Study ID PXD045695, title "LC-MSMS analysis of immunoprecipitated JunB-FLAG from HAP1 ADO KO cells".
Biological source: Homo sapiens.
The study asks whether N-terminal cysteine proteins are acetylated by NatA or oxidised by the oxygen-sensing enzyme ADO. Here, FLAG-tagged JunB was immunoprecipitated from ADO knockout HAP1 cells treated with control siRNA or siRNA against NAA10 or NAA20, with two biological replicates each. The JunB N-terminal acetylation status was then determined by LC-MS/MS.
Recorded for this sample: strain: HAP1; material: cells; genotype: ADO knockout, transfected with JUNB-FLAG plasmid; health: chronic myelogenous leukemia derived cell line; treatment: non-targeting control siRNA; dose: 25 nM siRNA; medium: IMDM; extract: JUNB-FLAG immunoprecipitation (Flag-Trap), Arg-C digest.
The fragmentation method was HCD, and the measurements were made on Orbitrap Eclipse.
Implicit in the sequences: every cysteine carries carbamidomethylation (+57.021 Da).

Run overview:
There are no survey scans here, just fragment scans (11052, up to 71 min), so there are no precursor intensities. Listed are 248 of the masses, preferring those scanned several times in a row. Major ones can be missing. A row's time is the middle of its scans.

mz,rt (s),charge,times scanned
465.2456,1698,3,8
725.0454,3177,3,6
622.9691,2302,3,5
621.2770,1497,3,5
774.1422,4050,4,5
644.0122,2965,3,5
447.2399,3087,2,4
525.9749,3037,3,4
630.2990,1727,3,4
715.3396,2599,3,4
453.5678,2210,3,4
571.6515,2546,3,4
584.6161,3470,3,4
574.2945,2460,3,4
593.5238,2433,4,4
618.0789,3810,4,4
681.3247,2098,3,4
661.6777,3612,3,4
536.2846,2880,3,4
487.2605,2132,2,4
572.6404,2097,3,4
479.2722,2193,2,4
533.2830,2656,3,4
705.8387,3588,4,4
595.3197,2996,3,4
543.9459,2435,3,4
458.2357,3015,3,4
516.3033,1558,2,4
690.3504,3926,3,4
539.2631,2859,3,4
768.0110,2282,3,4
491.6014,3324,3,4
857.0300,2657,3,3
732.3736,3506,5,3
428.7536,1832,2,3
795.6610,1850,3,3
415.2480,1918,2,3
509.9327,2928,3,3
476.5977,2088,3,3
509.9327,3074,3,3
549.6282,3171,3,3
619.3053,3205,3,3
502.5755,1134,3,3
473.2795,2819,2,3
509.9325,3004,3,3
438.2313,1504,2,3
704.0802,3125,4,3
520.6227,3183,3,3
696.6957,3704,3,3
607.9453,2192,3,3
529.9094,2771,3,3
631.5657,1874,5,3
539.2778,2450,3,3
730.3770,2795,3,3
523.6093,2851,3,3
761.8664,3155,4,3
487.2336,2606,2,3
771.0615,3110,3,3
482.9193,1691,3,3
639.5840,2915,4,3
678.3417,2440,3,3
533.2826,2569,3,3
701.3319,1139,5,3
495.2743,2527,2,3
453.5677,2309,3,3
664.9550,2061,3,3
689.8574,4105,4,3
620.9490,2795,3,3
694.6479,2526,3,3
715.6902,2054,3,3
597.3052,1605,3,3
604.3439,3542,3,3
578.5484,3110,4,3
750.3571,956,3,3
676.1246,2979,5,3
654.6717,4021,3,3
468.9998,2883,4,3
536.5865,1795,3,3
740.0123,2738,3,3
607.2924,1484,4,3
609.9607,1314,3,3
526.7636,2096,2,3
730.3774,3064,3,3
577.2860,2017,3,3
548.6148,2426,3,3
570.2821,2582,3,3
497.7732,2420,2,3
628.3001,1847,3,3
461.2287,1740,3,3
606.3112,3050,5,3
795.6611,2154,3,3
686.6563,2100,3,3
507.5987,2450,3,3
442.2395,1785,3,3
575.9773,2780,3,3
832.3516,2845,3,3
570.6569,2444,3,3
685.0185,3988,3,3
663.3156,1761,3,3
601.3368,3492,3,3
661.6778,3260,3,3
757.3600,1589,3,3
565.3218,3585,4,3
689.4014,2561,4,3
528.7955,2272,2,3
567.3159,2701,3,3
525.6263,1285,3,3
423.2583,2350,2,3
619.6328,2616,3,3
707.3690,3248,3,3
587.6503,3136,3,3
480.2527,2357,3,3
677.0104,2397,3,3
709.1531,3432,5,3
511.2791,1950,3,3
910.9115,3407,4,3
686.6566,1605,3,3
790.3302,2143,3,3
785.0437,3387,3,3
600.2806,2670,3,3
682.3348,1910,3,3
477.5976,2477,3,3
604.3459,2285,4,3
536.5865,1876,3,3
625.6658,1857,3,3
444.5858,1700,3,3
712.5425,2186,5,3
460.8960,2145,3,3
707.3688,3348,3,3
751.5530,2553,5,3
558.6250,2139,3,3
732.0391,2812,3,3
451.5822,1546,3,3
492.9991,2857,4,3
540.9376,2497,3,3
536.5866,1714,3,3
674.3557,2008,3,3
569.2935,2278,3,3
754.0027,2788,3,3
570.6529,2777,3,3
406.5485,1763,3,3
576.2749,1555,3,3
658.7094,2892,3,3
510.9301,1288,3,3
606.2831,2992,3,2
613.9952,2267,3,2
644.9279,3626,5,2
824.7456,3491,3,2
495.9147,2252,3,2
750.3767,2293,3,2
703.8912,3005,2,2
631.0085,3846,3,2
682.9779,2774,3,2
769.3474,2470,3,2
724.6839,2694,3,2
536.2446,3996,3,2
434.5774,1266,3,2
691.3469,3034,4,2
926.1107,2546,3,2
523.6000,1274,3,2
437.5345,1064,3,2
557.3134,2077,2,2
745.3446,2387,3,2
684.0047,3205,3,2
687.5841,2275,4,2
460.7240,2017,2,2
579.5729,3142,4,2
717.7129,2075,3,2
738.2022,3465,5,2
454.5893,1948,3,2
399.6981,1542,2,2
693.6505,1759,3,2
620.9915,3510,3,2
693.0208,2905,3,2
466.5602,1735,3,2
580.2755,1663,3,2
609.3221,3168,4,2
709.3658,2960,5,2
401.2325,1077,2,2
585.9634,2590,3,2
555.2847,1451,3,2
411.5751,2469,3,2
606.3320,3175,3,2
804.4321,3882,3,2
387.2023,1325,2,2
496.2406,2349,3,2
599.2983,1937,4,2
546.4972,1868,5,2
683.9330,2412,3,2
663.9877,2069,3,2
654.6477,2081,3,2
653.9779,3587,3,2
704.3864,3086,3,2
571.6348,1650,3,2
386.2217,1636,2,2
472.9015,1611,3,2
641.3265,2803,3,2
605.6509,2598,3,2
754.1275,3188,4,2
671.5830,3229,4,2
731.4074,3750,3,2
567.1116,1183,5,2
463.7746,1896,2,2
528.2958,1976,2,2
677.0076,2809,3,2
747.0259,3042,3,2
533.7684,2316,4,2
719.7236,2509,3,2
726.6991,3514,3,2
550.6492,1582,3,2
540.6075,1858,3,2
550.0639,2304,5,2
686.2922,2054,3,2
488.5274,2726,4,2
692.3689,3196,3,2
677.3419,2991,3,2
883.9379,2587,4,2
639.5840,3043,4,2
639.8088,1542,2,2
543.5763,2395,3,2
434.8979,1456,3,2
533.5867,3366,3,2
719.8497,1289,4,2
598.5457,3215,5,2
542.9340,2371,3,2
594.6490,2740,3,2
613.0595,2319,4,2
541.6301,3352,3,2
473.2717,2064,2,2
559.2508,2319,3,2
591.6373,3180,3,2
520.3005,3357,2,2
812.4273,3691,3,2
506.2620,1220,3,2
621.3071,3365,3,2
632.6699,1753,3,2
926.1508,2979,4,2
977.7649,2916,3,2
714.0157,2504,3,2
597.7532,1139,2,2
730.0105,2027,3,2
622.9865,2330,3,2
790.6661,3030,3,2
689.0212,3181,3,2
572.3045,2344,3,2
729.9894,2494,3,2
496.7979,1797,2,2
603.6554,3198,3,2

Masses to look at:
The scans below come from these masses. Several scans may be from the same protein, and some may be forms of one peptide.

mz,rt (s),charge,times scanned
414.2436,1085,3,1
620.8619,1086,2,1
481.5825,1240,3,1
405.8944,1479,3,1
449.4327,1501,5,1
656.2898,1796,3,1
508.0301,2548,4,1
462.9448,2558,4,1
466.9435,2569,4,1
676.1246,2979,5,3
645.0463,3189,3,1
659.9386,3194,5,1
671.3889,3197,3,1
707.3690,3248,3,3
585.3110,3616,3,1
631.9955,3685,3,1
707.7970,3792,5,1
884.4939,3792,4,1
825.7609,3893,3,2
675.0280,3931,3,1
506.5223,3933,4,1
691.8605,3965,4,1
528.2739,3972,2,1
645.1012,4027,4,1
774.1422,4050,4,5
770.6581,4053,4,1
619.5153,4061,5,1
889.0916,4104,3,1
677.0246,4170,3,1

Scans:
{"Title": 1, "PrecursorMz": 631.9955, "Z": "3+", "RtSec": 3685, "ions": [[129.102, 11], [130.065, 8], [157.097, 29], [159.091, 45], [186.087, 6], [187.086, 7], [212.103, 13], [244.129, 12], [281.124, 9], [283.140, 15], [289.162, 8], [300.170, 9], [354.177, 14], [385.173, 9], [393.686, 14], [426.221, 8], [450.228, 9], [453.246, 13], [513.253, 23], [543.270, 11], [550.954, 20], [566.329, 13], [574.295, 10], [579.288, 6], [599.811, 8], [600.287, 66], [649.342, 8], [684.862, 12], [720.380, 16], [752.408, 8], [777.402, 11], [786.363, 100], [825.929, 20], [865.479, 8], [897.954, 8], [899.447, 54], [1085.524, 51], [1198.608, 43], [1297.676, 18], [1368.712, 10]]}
Potential peptides:
- VGSPNAAVLWLWSSHNR | firm
Ion assignments:
m/z 129.102: a2
m/z 157.097: b2
m/z 159.091: imm. W
m/z 186.087: internal NA
m/z 212.103: internal PN
m/z 244.129: b3
m/z 283.140: internal PNA
m/z 289.162: y2
m/z 300.170: internal LW
m/z 354.177: internal PNAA
m/z 385.173: y6-NH3++
m/z 393.686: y6++
m/z 426.221: y3
m/z 450.228: y7++
m/z 453.246: internal PNAAV
m/z 513.253: y4
m/z 543.270: y8++
m/z 550.954: y14+++
m/z 566.329: internal PNAAVL
m/z 579.288: b7-H2O
m/z 599.811: y9++
m/z 600.287: y5
m/z 649.342: y10++
m/z 684.862: y11++
m/z 720.380: y12++
m/z 777.402: y13++
m/z 786.363: y6
m/z 825.929: y14++
m/z 897.954: y16++
m/z 899.447: y7
m/z 1085.524: y8
m/z 1198.608: y9
m/z 1297.676: y10
m/z 1368.712: y11

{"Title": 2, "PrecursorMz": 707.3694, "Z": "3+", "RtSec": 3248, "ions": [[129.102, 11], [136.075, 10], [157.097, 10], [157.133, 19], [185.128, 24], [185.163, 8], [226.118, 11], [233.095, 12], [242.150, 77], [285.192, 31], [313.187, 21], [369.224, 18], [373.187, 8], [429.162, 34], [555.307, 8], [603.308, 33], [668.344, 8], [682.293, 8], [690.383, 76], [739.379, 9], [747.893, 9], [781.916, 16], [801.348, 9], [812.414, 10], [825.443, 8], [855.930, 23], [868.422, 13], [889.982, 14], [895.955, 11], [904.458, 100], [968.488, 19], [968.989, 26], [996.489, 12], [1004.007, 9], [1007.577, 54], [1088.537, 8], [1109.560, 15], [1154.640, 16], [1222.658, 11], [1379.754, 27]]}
Potential peptides:
- LAGAPSEDPQFPKVQWPPR | firm
Ion assignments:
m/z 157.133: a2
m/z 185.128: b2
m/z 226.118: internal PQ
m/z 242.150: b3
m/z 285.192: a4
m/z 313.187: b4
m/z 369.224: y3
m/z 373.187: internal PQF
m/z 429.162: internal PSED
m/z 555.307: y4
m/z 690.383: y11++
m/z 739.379: y12-NH3++
m/z 747.893: y12++
m/z 812.414: y13++
m/z 855.930: y14++
m/z 904.458: y15++
m/z 968.488: y17++
m/z 968.989: y17++ isotope
m/z 1004.007: y18++
m/z 1007.577: y8
m/z 1154.640: y9
m/z 1379.754: y11

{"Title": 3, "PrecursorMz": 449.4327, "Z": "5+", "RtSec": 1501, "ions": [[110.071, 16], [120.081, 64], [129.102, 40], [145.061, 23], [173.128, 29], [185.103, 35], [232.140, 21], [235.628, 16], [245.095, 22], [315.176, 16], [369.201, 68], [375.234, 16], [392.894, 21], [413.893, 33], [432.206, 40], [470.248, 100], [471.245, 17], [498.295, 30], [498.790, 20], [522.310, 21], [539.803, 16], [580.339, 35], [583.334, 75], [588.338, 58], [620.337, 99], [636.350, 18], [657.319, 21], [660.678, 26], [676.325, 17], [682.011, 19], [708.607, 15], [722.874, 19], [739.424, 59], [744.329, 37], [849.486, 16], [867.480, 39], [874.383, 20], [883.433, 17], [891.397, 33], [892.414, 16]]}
Potential peptides:
- ISGGNDKQGFPM[Oxidation]KQGVLTHGR | good
Ion assignments:
m/z 110.071: imm. H
m/z 120.081: imm. F
m/z 145.061: internal SG
m/z 173.128: a2
m/z 185.103: y3++
m/z 232.140: y2
m/z 235.628: y4++
m/z 245.095: internal PM[Oxidation]
m/z 369.201: y3
m/z 413.893: y11+++
m/z 470.248: y4
m/z 498.295: y9++
m/z 583.334: y5
m/z 588.338: y11-CH4SO++
m/z 620.337: y11++
m/z 739.424: y7
m/z 867.480: y8

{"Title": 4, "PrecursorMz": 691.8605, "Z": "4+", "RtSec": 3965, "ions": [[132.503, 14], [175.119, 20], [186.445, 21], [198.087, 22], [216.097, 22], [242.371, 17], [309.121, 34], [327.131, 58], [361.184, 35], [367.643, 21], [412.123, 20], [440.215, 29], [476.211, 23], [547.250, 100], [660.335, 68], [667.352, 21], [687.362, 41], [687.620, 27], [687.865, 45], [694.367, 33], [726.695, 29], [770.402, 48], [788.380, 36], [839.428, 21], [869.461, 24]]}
Potential peptides:
- QSQLIDTLQHQVKSLEQQLADADR | good
Ion assignments:
m/z 175.119: y1
m/z 198.087: b2-H2O
m/z 216.097: b2
m/z 327.131: b3-NH3
m/z 361.184: y3
m/z 440.215: b4-NH3
m/z 476.211: y4
m/z 547.250: y5
m/z 660.335: y6
m/z 667.352: b6-H2O
m/z 687.362: y12++
m/z 687.865: b12-NH3++
m/z 788.380: y7
m/z 869.461: y15++

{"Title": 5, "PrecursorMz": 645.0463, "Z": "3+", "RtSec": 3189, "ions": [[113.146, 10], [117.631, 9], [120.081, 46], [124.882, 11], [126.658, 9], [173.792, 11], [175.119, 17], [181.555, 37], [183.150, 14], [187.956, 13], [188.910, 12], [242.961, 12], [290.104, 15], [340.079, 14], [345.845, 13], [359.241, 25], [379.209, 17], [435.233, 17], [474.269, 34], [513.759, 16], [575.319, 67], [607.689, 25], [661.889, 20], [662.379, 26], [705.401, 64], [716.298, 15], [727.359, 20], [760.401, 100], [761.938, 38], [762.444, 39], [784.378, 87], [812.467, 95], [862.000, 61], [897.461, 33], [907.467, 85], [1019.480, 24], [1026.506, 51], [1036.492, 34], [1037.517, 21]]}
Potential peptides:
- LPVTLSSAGPVAPRDLIAR | good
Ion assignments:
m/z 175.119: y1
m/z 183.150: a2
m/z 359.241: y3
m/z 661.889: y13++
m/z 705.401: y14++
m/z 761.938: y15++
m/z 762.444: y15++ isotope
m/z 812.467: y16++
m/z 862.000: y17++
Probable second peptide in the scan: IQHGSGFGIEFNATDALR (3+), giving b3 379.209, y4 474.269, y5 575.319, b7 727.359, y7 760.401, b8 784.378, b9 897.461, y8 907.467, b10 1026.506

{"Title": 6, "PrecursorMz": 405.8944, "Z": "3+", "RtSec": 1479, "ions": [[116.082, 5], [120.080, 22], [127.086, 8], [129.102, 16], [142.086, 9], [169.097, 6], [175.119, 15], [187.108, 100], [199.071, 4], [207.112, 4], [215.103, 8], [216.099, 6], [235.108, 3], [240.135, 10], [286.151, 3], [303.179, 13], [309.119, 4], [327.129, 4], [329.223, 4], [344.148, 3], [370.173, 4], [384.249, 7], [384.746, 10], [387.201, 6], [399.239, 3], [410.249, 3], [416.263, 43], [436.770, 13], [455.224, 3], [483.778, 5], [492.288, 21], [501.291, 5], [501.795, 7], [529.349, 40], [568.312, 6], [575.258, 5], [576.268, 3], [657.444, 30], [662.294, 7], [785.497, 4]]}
Potential peptides:
- DVESQKILQR | firm
Ion assignments:
m/z 175.119: y1
m/z 187.108: a2
m/z 215.103: b2
m/z 216.099: internal SQ
m/z 286.151: y2-NH3
m/z 303.179: y2
m/z 329.223: y5++
m/z 344.148: b3
m/z 384.746: y6-NH3++
m/z 399.239: y3-NH3
m/z 416.263: y3
m/z 436.770: y7++
m/z 492.288: y8-H2O++
m/z 501.291: y8++
m/z 529.349: y4
m/z 657.444: y5
m/z 785.497: y6

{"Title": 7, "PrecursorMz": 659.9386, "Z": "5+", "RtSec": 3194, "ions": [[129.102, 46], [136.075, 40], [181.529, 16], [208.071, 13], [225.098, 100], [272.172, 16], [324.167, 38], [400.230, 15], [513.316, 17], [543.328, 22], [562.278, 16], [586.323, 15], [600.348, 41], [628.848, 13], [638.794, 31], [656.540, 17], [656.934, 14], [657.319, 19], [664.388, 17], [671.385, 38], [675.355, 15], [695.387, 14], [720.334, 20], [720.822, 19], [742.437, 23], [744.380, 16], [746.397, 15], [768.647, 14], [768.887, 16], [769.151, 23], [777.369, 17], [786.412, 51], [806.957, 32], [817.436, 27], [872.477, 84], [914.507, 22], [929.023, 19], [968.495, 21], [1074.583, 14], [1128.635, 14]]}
Potential peptides:
- SHVATCSKYQNYIMEGVKATIKDASLQPR | firm
Ion assignments:
m/z 136.075: imm. Y
m/z 225.098: b2
m/z 272.172: y2
m/z 324.167: b3
m/z 400.230: y3
m/z 513.316: y4
m/z 600.348: y5
m/z 638.794: b11++
m/z 656.540: precursor-NH3^5
m/z 664.388: y12++
m/z 671.385: y6
m/z 742.437: y14++
m/z 786.412: y7
m/z 806.957: y15++
m/z 872.477: y16++
m/z 914.507: y8
m/z 929.023: y17++
m/z 1128.635: y10

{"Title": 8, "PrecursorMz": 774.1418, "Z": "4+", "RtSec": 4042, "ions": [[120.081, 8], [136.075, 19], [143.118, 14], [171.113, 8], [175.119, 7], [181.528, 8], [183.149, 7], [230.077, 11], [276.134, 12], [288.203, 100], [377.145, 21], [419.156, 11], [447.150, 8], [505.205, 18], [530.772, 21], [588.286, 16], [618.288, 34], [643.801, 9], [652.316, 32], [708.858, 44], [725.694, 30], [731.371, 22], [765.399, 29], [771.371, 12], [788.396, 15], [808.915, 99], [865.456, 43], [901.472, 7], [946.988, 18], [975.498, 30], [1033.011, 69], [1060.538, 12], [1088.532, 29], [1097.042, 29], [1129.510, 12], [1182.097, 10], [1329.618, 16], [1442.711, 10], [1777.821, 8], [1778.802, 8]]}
Potential peptides:
- NDFQLIGIQDGYLSLLQDSGEVREDLR | firm
Ion assignments:
m/z 120.081: imm. F
m/z 136.075: imm. Y
m/z 143.118: internal IG-CO
m/z 171.113: internal IG
m/z 175.119: y1
m/z 230.077: b2
m/z 276.134: internal FQ
m/z 288.203: y2
m/z 377.145: b3
m/z 505.205: b4
m/z 530.772: y9++
m/z 588.286: y10++
m/z 618.288: b5
m/z 643.801: y11-NH3++
m/z 652.316: y11++
m/z 708.858: y12++
m/z 731.371: b6
m/z 765.399: y13++
m/z 771.371: b7-NH3
m/z 788.396: b7
m/z 808.915: y14++
m/z 865.456: y15++
m/z 901.472: b8
m/z 946.988: y16++
m/z 975.498: y17++
m/z 1033.011: y18++
m/z 1060.538: y9
m/z 1088.532: y19-NH3++
m/z 1097.042: y19++
m/z 1182.097: y21++

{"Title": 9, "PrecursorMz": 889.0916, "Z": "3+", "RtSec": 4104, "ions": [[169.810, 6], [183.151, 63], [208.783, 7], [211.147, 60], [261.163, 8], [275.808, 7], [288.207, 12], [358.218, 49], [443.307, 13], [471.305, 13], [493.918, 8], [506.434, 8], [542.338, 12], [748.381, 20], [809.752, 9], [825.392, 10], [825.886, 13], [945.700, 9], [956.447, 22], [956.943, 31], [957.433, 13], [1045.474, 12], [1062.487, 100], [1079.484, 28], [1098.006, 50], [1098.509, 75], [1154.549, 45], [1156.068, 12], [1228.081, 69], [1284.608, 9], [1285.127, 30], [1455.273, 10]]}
Potential peptides:
- PLFLAPDFDRWLDESDAEMELR | good
Ion assignments:
m/z 183.151: a2
m/z 211.147: b2
m/z 261.163: internal LF
m/z 288.207: y2
m/z 358.218: b3
m/z 443.307: a4
m/z 471.305: b4
m/z 542.338: b5
m/z 748.381: y6
m/z 825.392: y13++
m/z 956.447: y15++
m/z 956.943: y15++ isotope
m/z 1062.487: y17++
m/z 1079.484: y9
m/z 1098.006: y18++
m/z 1098.509: y18++ isotope
m/z 1154.549: y19++
m/z 1228.081: y20++

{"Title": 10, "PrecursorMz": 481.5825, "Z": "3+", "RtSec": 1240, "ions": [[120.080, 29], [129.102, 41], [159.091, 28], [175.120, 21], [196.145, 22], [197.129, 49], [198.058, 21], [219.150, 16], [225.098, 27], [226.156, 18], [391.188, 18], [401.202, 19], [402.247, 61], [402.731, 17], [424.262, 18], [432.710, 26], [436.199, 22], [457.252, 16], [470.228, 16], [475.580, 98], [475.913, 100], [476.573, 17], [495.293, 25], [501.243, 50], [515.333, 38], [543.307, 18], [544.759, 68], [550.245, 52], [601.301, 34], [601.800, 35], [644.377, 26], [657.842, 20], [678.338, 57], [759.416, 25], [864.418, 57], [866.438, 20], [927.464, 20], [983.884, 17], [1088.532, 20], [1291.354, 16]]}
Potential peptides:
- QIISHWKNCTR | firm
Ion assignments:
m/z 159.091: imm. W
m/z 175.120: y1
m/z 225.098: internal SH
m/z 401.202: y9+++
m/z 424.262: b4-H2O
m/z 432.710: y6++
m/z 436.199: y3
m/z 475.580: precursor-H2O+++
m/z 475.913: precursor-NH3+++
m/z 501.243: y7++
m/z 544.759: y8++
m/z 550.245: y4
m/z 601.301: y9++
m/z 601.800: y9++ isotope
m/z 657.842: y10++
m/z 678.338: y5
m/z 864.418: y6
Probable second peptide in the scan: KPKAEEDEILNR (3+), giving b2 226.156, y3 402.247, y4 515.333, y5 644.377, y9 1088.532

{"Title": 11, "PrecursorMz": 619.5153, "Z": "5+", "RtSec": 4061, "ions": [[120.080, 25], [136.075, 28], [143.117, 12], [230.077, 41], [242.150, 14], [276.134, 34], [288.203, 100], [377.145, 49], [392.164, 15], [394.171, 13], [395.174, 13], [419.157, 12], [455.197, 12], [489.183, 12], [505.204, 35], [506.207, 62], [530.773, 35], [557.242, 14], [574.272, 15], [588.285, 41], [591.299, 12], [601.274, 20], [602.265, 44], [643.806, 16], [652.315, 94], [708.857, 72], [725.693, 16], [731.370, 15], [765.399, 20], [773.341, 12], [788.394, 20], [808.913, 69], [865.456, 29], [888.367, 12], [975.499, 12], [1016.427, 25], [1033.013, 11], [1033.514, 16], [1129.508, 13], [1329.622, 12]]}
Same neutral mass as scan 8, at another charge and at about the same time. The peaks in common include scan 8's y10++, y11++, y12++, y13++, y14++, y15++, y17++ and y18++.
Potential peptides:
- NDFQLIGIQDGYLSLLQDSGEVREDLR | firm
Ion assignments:
m/z 120.080: imm. F
m/z 136.075: imm. Y
m/z 230.077: b2
m/z 242.150: internal QL
m/z 276.134: internal FQ
m/z 288.203: y2
m/z 377.145: b3
m/z 505.204: b4
m/z 530.773: y9++
m/z 588.285: y10++
m/z 643.806: y11-NH3++
m/z 652.315: y11++
m/z 708.857: y12++
m/z 731.370: b6
m/z 765.399: y13++
m/z 788.394: b7
m/z 808.913: y14++
m/z 865.456: y15++
m/z 975.499: y17++
m/z 1033.013: y18++
m/z 1033.514: y18++ isotope

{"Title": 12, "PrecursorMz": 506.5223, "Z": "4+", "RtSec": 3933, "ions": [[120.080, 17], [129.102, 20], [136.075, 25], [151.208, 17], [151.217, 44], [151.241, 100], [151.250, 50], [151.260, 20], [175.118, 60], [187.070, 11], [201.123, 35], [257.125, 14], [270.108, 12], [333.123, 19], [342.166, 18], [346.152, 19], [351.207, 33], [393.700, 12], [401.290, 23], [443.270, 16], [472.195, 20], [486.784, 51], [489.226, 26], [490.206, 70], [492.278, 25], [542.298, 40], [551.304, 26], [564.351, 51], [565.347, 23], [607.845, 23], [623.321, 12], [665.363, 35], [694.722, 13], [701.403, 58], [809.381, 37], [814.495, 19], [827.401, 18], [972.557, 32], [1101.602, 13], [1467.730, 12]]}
Potential peptides:
- SKIYMADLESALHYILR | firm
Ion assignments:
m/z 136.075: imm. Y
m/z 175.118: y1
m/z 187.070: internal AD
m/z 351.207: y5++
m/z 401.290: y3
m/z 443.270: y7++
m/z 486.784: y8++
m/z 492.278: b4
m/z 542.298: y9-H2O++
m/z 551.304: y9++
m/z 564.351: y4
m/z 607.845: y10++
m/z 623.321: b5
m/z 665.363: y11++
m/z 701.403: y5
m/z 809.381: b7
m/z 814.495: y6
m/z 972.557: y8
m/z 1101.602: y9

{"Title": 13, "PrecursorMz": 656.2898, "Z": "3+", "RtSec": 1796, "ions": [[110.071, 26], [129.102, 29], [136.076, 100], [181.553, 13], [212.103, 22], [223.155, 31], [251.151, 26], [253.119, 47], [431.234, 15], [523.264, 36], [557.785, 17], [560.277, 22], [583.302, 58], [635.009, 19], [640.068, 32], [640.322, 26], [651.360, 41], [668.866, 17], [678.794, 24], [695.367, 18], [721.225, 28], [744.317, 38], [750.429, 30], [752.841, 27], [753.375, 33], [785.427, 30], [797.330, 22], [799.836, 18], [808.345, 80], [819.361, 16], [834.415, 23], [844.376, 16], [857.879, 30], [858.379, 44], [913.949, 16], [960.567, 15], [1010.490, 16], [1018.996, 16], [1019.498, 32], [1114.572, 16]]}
Potential peptides:
- GPGTHMSEPPHNNMQVYA | good
Ion assignments:
m/z 110.071: imm. H
m/z 136.076: imm. Y
m/z 212.103: b3
m/z 253.119: y2
m/z 678.794: b13++
m/z 744.317: b14++
m/z 797.330: b8
m/z 799.836: b15-NH3++
m/z 808.345: b15++
m/z 819.361: y14-NH3++
m/z 857.879: b16++
m/z 858.379: b16++ isotope
Probable second peptide in the scan: HLFGQPNSAYDFKTNNPKEAGQR (4+), giving b2 251.151, y5 560.277, b5 583.302, y7 785.427, y10 1114.572

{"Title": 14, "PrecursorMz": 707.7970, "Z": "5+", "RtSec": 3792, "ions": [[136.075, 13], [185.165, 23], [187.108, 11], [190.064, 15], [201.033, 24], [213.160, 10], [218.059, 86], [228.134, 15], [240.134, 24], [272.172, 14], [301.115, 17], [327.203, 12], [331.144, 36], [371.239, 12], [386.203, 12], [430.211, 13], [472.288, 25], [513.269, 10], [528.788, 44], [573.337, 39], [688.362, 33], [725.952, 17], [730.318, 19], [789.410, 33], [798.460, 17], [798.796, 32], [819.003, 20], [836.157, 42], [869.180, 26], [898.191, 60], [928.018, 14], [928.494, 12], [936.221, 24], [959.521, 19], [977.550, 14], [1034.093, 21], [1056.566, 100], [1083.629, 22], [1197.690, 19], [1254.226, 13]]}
Potential peptides:
- GCIVDANLSVLNLVIVKKGEKDIPGLTDTTVPR | firm
Ion assignments:
m/z 185.165: internal IV-CO
m/z 187.108: internal SV
m/z 190.064: a2
m/z 213.160: internal IV
m/z 218.059: b2
m/z 228.134: y4-NH3++
m/z 272.172: y2
m/z 301.115: internal DAN
m/z 327.203: internal VLN
m/z 331.144: b3
m/z 371.239: y3
m/z 386.203: y7-H2O++
m/z 430.211: b4
m/z 472.288: y4
m/z 528.788: y10++
m/z 573.337: y5
m/z 688.362: y6
m/z 730.318: b7
m/z 789.410: y7
m/z 798.460: y22+++
m/z 798.796: y22+++ isotope
m/z 836.157: y23+++
m/z 869.180: y24+++
m/z 898.191: y25+++
m/z 928.018: y17++
m/z 959.521: y9
m/z 977.550: y18++
m/z 1034.093: y19++
m/z 1056.566: y10
m/z 1083.629: y20++

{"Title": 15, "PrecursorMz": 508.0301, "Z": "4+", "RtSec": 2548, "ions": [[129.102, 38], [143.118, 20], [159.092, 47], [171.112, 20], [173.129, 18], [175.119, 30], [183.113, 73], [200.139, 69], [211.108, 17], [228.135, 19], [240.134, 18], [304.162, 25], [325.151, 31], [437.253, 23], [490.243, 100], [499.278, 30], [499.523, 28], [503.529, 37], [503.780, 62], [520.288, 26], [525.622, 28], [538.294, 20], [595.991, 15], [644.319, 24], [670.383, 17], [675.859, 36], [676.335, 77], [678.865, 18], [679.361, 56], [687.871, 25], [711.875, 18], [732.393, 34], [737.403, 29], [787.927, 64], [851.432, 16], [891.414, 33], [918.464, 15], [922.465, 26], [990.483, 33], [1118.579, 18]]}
Potential peptides:
- QVNITVQKKVSQWWER | firm
Ion assignments:
m/z 159.092: imm. W
m/z 175.119: y1
m/z 200.139: a2
m/z 211.108: b2-NH3
m/z 228.135: b2
m/z 304.162: y2
m/z 325.151: b3-NH3
m/z 437.253: b4-H2O
m/z 490.243: y3
m/z 503.529: precursor-H2O++++
m/z 503.780: precursor-NH3++++
m/z 525.622: y12+++
m/z 678.865: y10-H2O++
m/z 679.361: y10-NH3++
m/z 687.871: y10++
m/z 737.403: y11++
m/z 787.927: y12++
m/z 891.414: y6
m/z 990.483: y7
m/z 1118.579: y8

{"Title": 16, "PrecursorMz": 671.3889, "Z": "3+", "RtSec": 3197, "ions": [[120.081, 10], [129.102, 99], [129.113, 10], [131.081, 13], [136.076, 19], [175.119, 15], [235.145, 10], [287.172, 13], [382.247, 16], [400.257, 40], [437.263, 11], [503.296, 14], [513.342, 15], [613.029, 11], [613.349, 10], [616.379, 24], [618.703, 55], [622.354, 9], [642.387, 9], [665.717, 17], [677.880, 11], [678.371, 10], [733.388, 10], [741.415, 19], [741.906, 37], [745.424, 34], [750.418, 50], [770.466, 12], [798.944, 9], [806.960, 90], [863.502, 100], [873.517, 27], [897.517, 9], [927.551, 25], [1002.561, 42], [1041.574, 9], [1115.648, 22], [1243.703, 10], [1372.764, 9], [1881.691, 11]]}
Potential peptides:
- SAKLIQQQLEKELNTLR | firm
Ion assignments:
m/z 129.113: imm. R
m/z 131.081: a2
m/z 175.119: y1
m/z 287.172: b3
m/z 382.247: b4-H2O
m/z 400.257: b4
m/z 437.263: y7++
m/z 503.296: y4
m/z 513.342: b5
m/z 613.349: y10-H2O++
m/z 616.379: y5
m/z 618.703: y15+++
m/z 622.354: y10++
m/z 665.717: precursor-NH3+++
m/z 677.880: y11-NH3++
m/z 741.415: y12-H2O++
m/z 741.906: y12-NH3++
m/z 745.424: y6
m/z 750.418: y12++
m/z 806.960: y13++
m/z 863.502: y14++
m/z 873.517: y7
m/z 897.517: b8
m/z 927.551: y15++
m/z 1002.561: y8
m/z 1115.648: y9
m/z 1243.703: y10

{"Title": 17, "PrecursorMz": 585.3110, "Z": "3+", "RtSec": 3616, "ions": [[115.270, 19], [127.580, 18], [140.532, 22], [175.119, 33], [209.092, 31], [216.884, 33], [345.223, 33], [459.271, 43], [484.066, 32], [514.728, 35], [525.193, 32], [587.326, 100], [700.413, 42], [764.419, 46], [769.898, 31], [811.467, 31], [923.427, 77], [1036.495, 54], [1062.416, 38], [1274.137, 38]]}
Potential peptides:
- EPSDNLREILQNVAR | good
Ion assignments:
m/z 175.119: y1
m/z 209.092: b2-H2O
m/z 345.223: y3
m/z 459.271: y4
m/z 525.193: b5-H2O
m/z 587.326: y5
m/z 700.413: y6
m/z 764.419: y13++
m/z 923.427: b8-H2O
m/z 1036.495: b9-H2O

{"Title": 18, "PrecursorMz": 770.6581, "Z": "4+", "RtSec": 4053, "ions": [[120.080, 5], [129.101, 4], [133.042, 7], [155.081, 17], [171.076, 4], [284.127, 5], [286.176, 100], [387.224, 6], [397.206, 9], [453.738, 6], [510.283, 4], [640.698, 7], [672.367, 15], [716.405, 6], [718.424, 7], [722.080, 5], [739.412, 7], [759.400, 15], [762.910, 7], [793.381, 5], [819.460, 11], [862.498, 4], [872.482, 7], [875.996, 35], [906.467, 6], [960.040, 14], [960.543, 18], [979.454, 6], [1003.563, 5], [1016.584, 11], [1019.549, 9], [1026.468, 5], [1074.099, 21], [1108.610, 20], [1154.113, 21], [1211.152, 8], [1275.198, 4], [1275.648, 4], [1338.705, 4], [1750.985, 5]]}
Potential peptides:
- DSVPKEHILPSLAHLLPALDCLEGSTPGL | good
Ion assignments:
m/z 133.042: imm. C(cam)
m/z 155.081: internal PG
m/z 284.127: b3-H2O
m/z 286.176: y3
m/z 387.224: y4
m/z 397.206: internal PALD
m/z 453.738: b8++
m/z 510.283: b9++
m/z 716.405: b20+++
m/z 718.424: internal PKEHIL
m/z 762.910: b14++
m/z 793.381: b7
m/z 819.460: b15++
m/z 875.996: b16++
m/z 906.467: b8
m/z 960.040: b18++
m/z 960.543: b18++ isotope
m/z 1016.584: b19++
m/z 1019.549: b9
m/z 1074.099: b20++
m/z 1154.113: b21++
m/z 1750.985: b16

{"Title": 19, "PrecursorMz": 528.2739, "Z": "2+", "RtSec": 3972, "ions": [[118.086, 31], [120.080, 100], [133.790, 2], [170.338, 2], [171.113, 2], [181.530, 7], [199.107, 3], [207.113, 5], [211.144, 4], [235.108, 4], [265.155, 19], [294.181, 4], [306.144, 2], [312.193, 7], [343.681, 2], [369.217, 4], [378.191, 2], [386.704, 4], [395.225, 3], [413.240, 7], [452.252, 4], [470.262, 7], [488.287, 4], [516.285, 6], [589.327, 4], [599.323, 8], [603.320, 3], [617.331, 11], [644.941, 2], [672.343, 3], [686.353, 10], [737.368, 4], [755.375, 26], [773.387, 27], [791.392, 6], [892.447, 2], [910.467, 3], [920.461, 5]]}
Potential peptides:
- TPLTGFSSFV | firm
Ion assignments:
m/z 118.086: y1
m/z 120.080: imm. F
m/z 171.113: a2
m/z 199.107: b2
m/z 207.113: internal FS-CO
m/z 211.144: internal PL
m/z 235.108: internal FS
m/z 265.155: y2
m/z 294.181: b3-H2O
m/z 306.144: internal TGF
m/z 312.193: b3
m/z 369.217: internal PLTG
m/z 395.225: b4-H2O
m/z 413.240: b4
m/z 452.252: b5-H2O
m/z 470.262: b5
m/z 516.285: internal PLTGF
m/z 599.323: b6-H2O
m/z 617.331: b6
m/z 686.353: b7-H2O
m/z 773.387: b8-H2O
m/z 791.392: b8
m/z 920.461: b9-H2O

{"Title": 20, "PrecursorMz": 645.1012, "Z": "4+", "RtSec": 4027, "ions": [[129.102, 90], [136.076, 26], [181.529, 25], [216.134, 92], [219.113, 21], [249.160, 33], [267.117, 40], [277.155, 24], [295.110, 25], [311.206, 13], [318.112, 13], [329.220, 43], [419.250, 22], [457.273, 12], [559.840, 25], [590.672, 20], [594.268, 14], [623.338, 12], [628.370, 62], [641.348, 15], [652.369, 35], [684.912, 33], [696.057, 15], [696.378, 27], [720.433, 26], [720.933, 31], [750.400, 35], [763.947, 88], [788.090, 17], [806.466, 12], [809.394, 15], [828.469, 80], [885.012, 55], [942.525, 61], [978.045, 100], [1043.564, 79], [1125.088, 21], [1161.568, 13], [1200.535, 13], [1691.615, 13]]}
Compared with scan 12, the neutral mass is about 554.32 Da heavier. Shared peaks include that scan's b7. Shifted by that mass, divided by the ion's charge: that scan's y5++ to 628.370 (y10++ here), y7++ to 720.433 (y12++ here), y8++ to 763.947 (y13++ here), y9++ to 828.469 (y14++ here), y10++ to 885.012 (y15++ here).
Potential peptides:
- SKIYMADLESALHYILRIEVGR | firm
Ion assignments:
m/z 136.076: imm. Y
m/z 216.134: b2
m/z 249.160: internal IY-CO
m/z 267.117: internal YM-CO
m/z 277.155: internal IY
m/z 295.110: internal YM
m/z 311.206: b3-H2O
m/z 318.112: internal MAD
m/z 329.220: b3
m/z 419.250: y10+++
m/z 559.840: y9++
m/z 628.370: y10++
m/z 652.369: y17+++
m/z 684.912: y11++
m/z 720.433: y12++
m/z 720.933: y12++ isotope
m/z 750.400: y19+++
m/z 763.947: y13++
m/z 788.090: y20+++
m/z 809.394: b7
m/z 828.469: y14++
m/z 885.012: y15++
m/z 942.525: y16++
m/z 978.045: y17++
m/z 1043.564: y18++
m/z 1125.088: y19++

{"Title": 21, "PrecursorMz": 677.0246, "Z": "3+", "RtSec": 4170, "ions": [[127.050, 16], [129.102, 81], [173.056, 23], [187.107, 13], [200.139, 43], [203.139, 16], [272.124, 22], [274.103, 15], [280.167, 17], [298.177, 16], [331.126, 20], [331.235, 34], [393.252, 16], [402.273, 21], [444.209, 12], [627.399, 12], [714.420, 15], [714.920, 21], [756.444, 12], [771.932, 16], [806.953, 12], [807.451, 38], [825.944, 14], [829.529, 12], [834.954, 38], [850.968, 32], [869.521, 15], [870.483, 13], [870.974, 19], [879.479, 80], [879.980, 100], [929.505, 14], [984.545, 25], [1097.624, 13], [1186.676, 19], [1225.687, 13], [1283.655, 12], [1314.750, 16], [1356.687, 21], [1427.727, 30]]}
Potential peptides:
- GDVGSADIQDLEKWLAKIA | firm
Ion assignments:
m/z 173.056: b2
m/z 203.139: y2
m/z 272.124: b3
m/z 274.103: internal SAD
m/z 331.126: internal GSAD
m/z 331.235: y3
m/z 402.273: y4
m/z 714.420: y12++
m/z 714.920: y12++ isotope
m/z 771.932: y13++
m/z 807.451: y14++
m/z 829.529: y7
m/z 850.968: y15++
m/z 879.479: y16++
m/z 879.980: y16++ isotope
m/z 1186.676: y10
m/z 1314.750: y11

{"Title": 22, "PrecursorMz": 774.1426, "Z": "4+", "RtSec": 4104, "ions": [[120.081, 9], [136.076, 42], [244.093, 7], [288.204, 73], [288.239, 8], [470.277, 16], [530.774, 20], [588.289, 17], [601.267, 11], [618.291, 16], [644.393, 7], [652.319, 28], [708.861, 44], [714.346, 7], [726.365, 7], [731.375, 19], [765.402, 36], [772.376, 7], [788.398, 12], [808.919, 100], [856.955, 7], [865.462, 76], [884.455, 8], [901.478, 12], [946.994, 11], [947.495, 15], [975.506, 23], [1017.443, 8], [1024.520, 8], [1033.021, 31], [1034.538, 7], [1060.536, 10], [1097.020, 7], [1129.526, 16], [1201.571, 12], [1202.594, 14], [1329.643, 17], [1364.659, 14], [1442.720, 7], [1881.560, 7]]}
Same neutral mass as scan 11, in a different charge state. Shared peaks include that scan's y10++, y11++, y12++, y13++, y14++, y15++, y17++ and y18++.
Potential peptides:
- NDFQLIGIQDGYLSLLQDSGEVREDLR | firm
Ion assignments:
m/z 120.081: imm. F
m/z 136.076: imm. Y
m/z 244.093: internal QD
m/z 288.204: y2
m/z 530.774: y9++
m/z 588.289: y10++
m/z 601.267: b5-NH3
m/z 618.291: b5
m/z 652.319: y11++
m/z 708.861: y12++
m/z 714.346: b6-NH3
m/z 731.375: b6
m/z 765.402: y13++
m/z 788.398: b7
m/z 808.919: y14++
m/z 856.955: y15-NH3++
m/z 865.462: y15++
m/z 884.455: b8-NH3
m/z 901.478: b8
m/z 946.994: y16++
m/z 947.495: y16++ isotope
m/z 975.506: y17++
m/z 1033.021: y18++
m/z 1060.536: y9
m/z 1364.659: b12

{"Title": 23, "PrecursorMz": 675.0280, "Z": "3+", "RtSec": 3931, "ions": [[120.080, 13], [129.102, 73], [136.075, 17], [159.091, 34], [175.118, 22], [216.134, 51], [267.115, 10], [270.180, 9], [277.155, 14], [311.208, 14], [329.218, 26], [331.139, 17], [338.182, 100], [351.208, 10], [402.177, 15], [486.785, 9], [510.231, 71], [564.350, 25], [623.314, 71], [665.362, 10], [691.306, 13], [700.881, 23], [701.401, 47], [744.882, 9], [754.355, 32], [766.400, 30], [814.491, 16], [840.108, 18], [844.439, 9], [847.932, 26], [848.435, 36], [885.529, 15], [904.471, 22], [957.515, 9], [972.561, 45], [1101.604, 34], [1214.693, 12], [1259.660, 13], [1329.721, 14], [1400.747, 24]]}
The same neutral mass as scan 12, in a different charge state and at about the same time. Shared peaks include scan 12's y4, y5, y5++, y6, y8, y8++, y9 and y11++.
Potential peptides:
- SKIYMADLESALHYILR | firm
Ion assignments:
m/z 136.075: imm. Y
m/z 175.118: y1
m/z 216.134: b2
m/z 277.155: internal IY
m/z 311.208: b3-H2O
m/z 329.218: b3
m/z 351.208: y5++
m/z 486.785: y8++
m/z 564.350: y4
m/z 665.362: y11++
m/z 700.881: y12++
m/z 701.401: y5
m/z 766.400: y13++
m/z 814.491: y6
m/z 847.932: y14++
m/z 848.435: y14++ isotope
m/z 885.529: y7
m/z 904.471: y15++
m/z 972.561: y8
m/z 1101.604: y9
m/z 1214.693: y10
m/z 1329.721: y11
m/z 1400.747: y12
Probable second peptide in the scan: SGWALNMKELKLLQTIGKGEFGDVMLGDYR (5+), giving b3 331.139, y2 338.182, b4 402.177, y4 510.231, y5 623.314, y6 754.355

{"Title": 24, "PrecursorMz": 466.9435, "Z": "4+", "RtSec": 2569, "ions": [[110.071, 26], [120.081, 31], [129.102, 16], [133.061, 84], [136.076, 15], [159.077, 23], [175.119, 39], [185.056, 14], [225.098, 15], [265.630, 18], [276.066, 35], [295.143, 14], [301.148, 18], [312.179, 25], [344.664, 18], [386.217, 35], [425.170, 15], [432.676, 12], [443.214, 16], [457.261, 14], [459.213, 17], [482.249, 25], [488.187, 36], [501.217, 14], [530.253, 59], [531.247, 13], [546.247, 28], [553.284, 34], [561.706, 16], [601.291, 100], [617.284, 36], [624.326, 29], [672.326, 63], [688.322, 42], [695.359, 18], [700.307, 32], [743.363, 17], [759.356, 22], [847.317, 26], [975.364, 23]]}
Potential peptides:
- DCASHFEQM[Oxidation]AAASMHR | good
- DCASHFEQMAAASM[Oxidation]HR | speculative
Ion assignments, assuming the first:
m/z 110.071: imm. H
m/z 120.081: imm. F
m/z 159.077: internal AS
m/z 175.119: y1
m/z 225.098: internal SH
m/z 265.630: y4++
m/z 276.066: b2
m/z 301.148: y5++
m/z 312.179: y2
m/z 443.214: y3
m/z 488.187: b8++
m/z 501.217: y9-NH3++
m/z 530.253: y4
m/z 561.706: b9++
m/z 601.291: y5
m/z 672.326: y6
m/z 743.363: y7
m/z 975.364: b8

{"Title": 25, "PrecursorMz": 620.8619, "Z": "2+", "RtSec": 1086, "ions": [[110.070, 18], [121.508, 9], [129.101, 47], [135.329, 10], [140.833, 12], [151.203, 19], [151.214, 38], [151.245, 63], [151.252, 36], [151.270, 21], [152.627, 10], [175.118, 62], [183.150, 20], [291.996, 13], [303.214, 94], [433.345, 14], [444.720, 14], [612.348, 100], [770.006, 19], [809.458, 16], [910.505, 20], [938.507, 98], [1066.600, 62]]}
Potential peptides:
- KLRTFYEKR | good
Ion assignments:
m/z 175.118: y1
m/z 303.214: y2
m/z 612.348: precursor-NH3++
m/z 809.458: b6
m/z 910.505: a7
m/z 938.507: b7
m/z 1066.600: b8

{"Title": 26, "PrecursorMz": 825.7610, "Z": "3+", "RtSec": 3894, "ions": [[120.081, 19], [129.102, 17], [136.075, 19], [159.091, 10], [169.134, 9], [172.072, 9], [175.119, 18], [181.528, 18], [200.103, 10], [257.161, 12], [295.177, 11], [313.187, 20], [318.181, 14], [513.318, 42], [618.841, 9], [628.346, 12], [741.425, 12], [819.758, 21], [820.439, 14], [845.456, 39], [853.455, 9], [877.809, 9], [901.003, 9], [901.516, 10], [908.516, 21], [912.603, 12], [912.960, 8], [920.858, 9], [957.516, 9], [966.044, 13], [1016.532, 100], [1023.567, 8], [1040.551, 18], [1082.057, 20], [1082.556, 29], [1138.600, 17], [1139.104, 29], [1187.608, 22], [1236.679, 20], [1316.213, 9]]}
Potential peptides:
- QALMPTLEALYRQDPESLPFR | good
Ion assignments:
m/z 120.081: imm. F
m/z 136.075: imm. Y
m/z 175.119: y1
m/z 200.103: b2
m/z 295.177: b3-H2O
m/z 313.187: b3
m/z 819.758: precursor-H2O+++
m/z 845.456: y7
m/z 1016.532: y17++
m/z 1082.057: y18++
m/z 1082.556: y18++ isotope
m/z 1138.600: y19++
m/z 1139.104: y19++ isotope

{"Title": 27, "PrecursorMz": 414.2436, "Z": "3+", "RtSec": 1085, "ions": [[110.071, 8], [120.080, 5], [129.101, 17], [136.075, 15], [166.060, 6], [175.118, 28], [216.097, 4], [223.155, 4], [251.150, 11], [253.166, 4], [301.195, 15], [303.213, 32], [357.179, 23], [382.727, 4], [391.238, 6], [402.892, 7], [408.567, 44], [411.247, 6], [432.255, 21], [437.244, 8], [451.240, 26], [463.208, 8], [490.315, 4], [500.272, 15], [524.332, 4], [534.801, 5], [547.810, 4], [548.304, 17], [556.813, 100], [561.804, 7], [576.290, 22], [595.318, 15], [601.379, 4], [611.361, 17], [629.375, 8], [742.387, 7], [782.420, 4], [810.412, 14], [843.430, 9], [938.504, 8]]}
The same neutral mass as scan 25, at another charge and at about the same time. Recurring here: scan 25's b7, y1 and y2.
Potential peptides:
- KLRTFYEKR | firm
Ion assignments:
m/z 120.080: imm. F
m/z 136.075: imm. Y
m/z 175.118: y1
m/z 303.213: y2
m/z 408.567: precursor-NH3+++
m/z 432.255: y3
m/z 500.272: y7++
m/z 547.810: y8-H2O++
m/z 548.304: y8-NH3++
m/z 556.813: y8++
m/z 595.318: y4
m/z 629.375: b5-NH3
m/z 742.387: y5
m/z 843.430: y6
m/z 938.504: b7

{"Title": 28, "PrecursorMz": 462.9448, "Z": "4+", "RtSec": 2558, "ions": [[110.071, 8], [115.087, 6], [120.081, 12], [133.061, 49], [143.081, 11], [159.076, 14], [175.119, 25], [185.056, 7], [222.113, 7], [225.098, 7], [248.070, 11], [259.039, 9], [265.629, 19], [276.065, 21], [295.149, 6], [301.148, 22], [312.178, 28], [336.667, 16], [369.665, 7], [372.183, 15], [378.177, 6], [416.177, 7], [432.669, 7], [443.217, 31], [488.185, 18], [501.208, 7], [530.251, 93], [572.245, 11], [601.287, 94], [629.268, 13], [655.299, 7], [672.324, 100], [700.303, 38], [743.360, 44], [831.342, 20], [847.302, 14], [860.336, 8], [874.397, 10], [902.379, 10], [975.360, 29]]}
Relative to scan 24, this peptide measures about 15.99 Da lighter. Shared peaks include scan 24's y2, y3, y4, y4++, y5, y5++, y6 and y7.
Potential peptides:
- DCASHFEQMAAASMHR | firm
Ion assignments:
m/z 110.071: imm. H
m/z 115.087: internal AA-CO
m/z 120.081: imm. F
m/z 143.081: internal AA
m/z 159.076: internal AS
m/z 175.119: y1
m/z 222.113: y3++
m/z 225.098: internal SH
m/z 248.070: a2
m/z 265.629: y4++
m/z 276.065: b2
m/z 295.149: y2-NH3
m/z 301.148: y5++
m/z 312.178: y2
m/z 336.667: y6++
m/z 372.183: y7++
m/z 443.217: y3
m/z 488.185: b8++
m/z 501.208: internal SHFE
m/z 530.251: y4
m/z 601.287: y5
m/z 655.299: y6-NH3
m/z 672.324: y6
m/z 743.360: y7
m/z 847.302: b7
m/z 874.397: y8
m/z 975.360: b8

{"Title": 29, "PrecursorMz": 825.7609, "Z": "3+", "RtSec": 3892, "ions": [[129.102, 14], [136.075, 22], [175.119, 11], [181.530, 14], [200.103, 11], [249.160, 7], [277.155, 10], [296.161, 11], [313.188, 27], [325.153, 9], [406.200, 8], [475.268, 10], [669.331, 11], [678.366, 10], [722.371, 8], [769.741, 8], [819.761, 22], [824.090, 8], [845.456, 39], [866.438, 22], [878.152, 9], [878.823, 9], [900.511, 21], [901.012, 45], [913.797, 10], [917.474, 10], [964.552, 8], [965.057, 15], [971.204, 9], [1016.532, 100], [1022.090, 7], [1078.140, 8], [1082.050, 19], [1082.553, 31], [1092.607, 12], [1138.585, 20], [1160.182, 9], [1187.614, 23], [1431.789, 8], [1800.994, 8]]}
Same precursor as scan 26 and at about the same time. Recurring here: scan 26's b2, b3, y1, y7, y17++, y18++ and y19++.
Potential peptides:
- QALMPTLEALYRQDPESLPFR | good
Ion assignments:
m/z 136.075: imm. Y
m/z 175.119: y1
m/z 200.103: b2
m/z 249.160: internal LY-CO
m/z 277.155: internal LY
m/z 296.161: b3-NH3
m/z 313.188: b3
m/z 819.761: precursor-H2O+++
m/z 845.456: y7
m/z 866.438: b8-H2O
m/z 917.474: y15++
m/z 1016.532: y17++
m/z 1082.050: y18++
m/z 1082.553: y18++ isotope
m/z 1138.585: y19++

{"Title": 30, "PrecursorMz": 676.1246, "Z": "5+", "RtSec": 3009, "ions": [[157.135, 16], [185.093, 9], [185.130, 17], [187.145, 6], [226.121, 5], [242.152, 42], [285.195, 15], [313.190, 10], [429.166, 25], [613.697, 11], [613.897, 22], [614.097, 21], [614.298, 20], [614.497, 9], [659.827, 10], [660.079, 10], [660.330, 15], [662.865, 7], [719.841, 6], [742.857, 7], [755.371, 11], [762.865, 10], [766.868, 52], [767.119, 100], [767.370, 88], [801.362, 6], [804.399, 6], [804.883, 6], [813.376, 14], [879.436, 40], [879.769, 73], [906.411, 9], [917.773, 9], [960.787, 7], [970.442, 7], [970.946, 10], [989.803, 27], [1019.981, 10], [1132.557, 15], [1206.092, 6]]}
Against scan 2, the neutral mass is about 1256.50 Da heavier. Shared peaks include that scan's b2, b3 and b4.
Potential peptides:
- LAGAPSEDPQFPKVQWPPRELCSACHNER | good
Ion assignments:
m/z 157.135: a2
m/z 185.130: b2
m/z 226.121: internal GAP
m/z 242.152: b3
m/z 285.195: a4
m/z 313.190: b4
m/z 429.166: internal PSED
m/z 755.371: y18+++
m/z 804.399: y19+++
m/z 813.376: y13++
m/z 879.436: y21+++
m/z 879.769: y21+++ isotope
m/z 906.411: y14++
m/z 917.773: y22+++
m/z 960.787: y23+++
m/z 970.442: y15++
m/z 970.946: y15++ isotope
m/z 989.803: y24+++
m/z 1019.981: y16++
m/z 1132.557: y18++
m/z 1206.092: y19++

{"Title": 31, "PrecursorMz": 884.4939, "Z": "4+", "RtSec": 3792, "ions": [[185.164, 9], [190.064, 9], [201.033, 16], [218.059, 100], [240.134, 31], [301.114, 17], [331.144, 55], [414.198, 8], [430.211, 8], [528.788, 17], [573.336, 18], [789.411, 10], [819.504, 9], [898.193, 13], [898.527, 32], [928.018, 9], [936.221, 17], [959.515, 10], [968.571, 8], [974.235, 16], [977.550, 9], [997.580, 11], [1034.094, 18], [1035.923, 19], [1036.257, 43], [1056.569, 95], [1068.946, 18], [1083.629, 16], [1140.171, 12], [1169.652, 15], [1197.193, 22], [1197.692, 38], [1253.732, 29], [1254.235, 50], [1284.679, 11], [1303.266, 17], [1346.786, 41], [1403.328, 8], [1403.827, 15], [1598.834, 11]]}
The same neutral mass as scan 14, at another charge and at about the same time. The peaks in common include that scan's y9, y10, y10++, y17++, y18++, y19++, y20++ and y25+++.
Potential peptides:
- GCIVDANLSVLNLVIVKKGEKDIPGLTDTTVPR | firm
Ion assignments:
m/z 190.064: a2
m/z 218.059: b2
m/z 301.114: internal DAN
m/z 331.144: b3
m/z 414.198: internal DANL
m/z 430.211: b4
m/z 528.788: y10++
m/z 573.336: y5
m/z 789.411: y7
m/z 898.193: y25+++
m/z 898.527: y25+++ isotope
m/z 928.018: y17++
m/z 959.515: y9
m/z 977.550: y18++
m/z 997.580: b19++
m/z 1034.094: y19++
m/z 1035.923: y29+++
m/z 1036.257: y29+++ isotope
m/z 1056.569: y10
m/z 1068.946: y30+++
m/z 1083.629: y20++
m/z 1140.171: y21++
m/z 1169.652: y11
m/z 1197.193: y22++
m/z 1197.692: y22++ isotope
m/z 1253.732: y23++
m/z 1254.235: y23++ isotope
m/z 1284.679: y12
m/z 1303.266: y24++
m/z 1346.786: y25++
m/z 1403.328: y26++
m/z 1403.827: y26++ isotope
m/z 1598.834: y15

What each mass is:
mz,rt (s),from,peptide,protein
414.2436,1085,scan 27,KLRTFYEKR,RPS6
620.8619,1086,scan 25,KLRTFYEKR,RPS6
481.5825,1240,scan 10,QIISHWKNCTR,EP300 (or a close relative)
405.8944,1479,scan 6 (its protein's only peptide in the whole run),DVESQKILQR,LSM12 (rests on one peptide)
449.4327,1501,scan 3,ISGGNDKQGFPM[Oxidation]KQGVLTHGR,RPS6
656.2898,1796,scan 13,GPGTHMSEPPHNNMQVYA,NOTCH2
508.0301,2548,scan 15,QVNITVQKKVSQWWER,HACD3
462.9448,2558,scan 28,DCASHFEQMAAASMHR,QSOX1
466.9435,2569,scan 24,DCASHFEQM[Oxidation]AAASMHR (site uncertain),QSOX1
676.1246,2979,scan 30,LAGAPSEDPQFPKVQWPPRELCSACHNER,QSOX1
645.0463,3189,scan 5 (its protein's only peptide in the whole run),LPVTLSSAGPVAPRDLIAR,PALD1 (rests on one peptide)
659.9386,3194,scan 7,SHVATCSKYQNYIMEGVKATIKDASLQPR,RNF114
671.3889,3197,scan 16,SAKLIQQQLEKELNTLR,SRPRB
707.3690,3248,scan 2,LAGAPSEDPQFPKVQWPPR,QSOX1
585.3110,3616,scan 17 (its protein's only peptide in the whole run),EPSDNLREILQNVAR,RICTOR (rests on one peptide)
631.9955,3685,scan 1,VGSPNAAVLWLWSSHNR,QSOX1
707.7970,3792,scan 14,GCIVDANLSVLNLVIVKKGEKDIPGLTDTTVPR,RPS6
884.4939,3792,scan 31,GCIVDANLSVLNLVIVKKGEKDIPGLTDTTVPR,RPS6
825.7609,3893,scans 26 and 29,QALMPTLEALYRQDPESLPFR,EP300 (or a close relative)
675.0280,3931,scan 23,SKIYMADLESALHYILR,QSOX1
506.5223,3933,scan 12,SKIYMADLESALHYILR,QSOX1
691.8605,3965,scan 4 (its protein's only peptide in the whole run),QSQLIDTLQHQVKSLEQQLADADR,UACA (rests on one peptide)
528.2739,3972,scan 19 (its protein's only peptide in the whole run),TPLTGFSSFV,SDK1 (rests on one peptide)
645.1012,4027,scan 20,SKIYMADLESALHYILRIEVGR,QSOX1
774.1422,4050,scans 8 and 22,NDFQLIGIQDGYLSLLQDSGEVREDLR,EIF5A
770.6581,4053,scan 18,DSVPKEHILPSLAHLLPALDCLEGSTPGL,HDHD3
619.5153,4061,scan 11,NDFQLIGIQDGYLSLLQDSGEVREDLR,EIF5A
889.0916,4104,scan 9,PLFLAPDFDRWLDESDAEMELR,HACD3
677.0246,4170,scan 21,GDVGSADIQDLEKWLAKIA,SRPRB

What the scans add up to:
- Scans 1, 2, 12, 20, 23, 24, 28 and 30: 6 peptides of Sulfhydryl oxidase 1 (QSOX1, O00391). These scans cover residues 297-318, 451-483 and 488-516 of its 747 residues.
- Scans 3, 14, 25, 27 and 31: 3 peptides of Small ribosomal subunit protein eS6 (RPS6, P62753). These scans cover residues 23-31, 52-72 and 99-131 of its 249 residues.
- Scans 9 and 15: 2 peptides of Very-long-chain (3R)-3-hydroxyacyl-CoA dehydratase 3 (HACD3, Q9P035). These scans cover residues 77-92 and 100-121 of its 362 residues.
- Scans 10, 26 and 29: 2 peptides of Histone acetyltransferase p300 (EP300, Q09472). These scans cover residues 398-408 and 1056-1076 of its 2414 residues. Each could also come from a close relative.
- Scans 16 and 21: 2 peptides of Signal recognition particle receptor subunit beta (SRPRB, Q9Y5M8). These scans cover residues 189-205 and 253-271 of its 271 residues.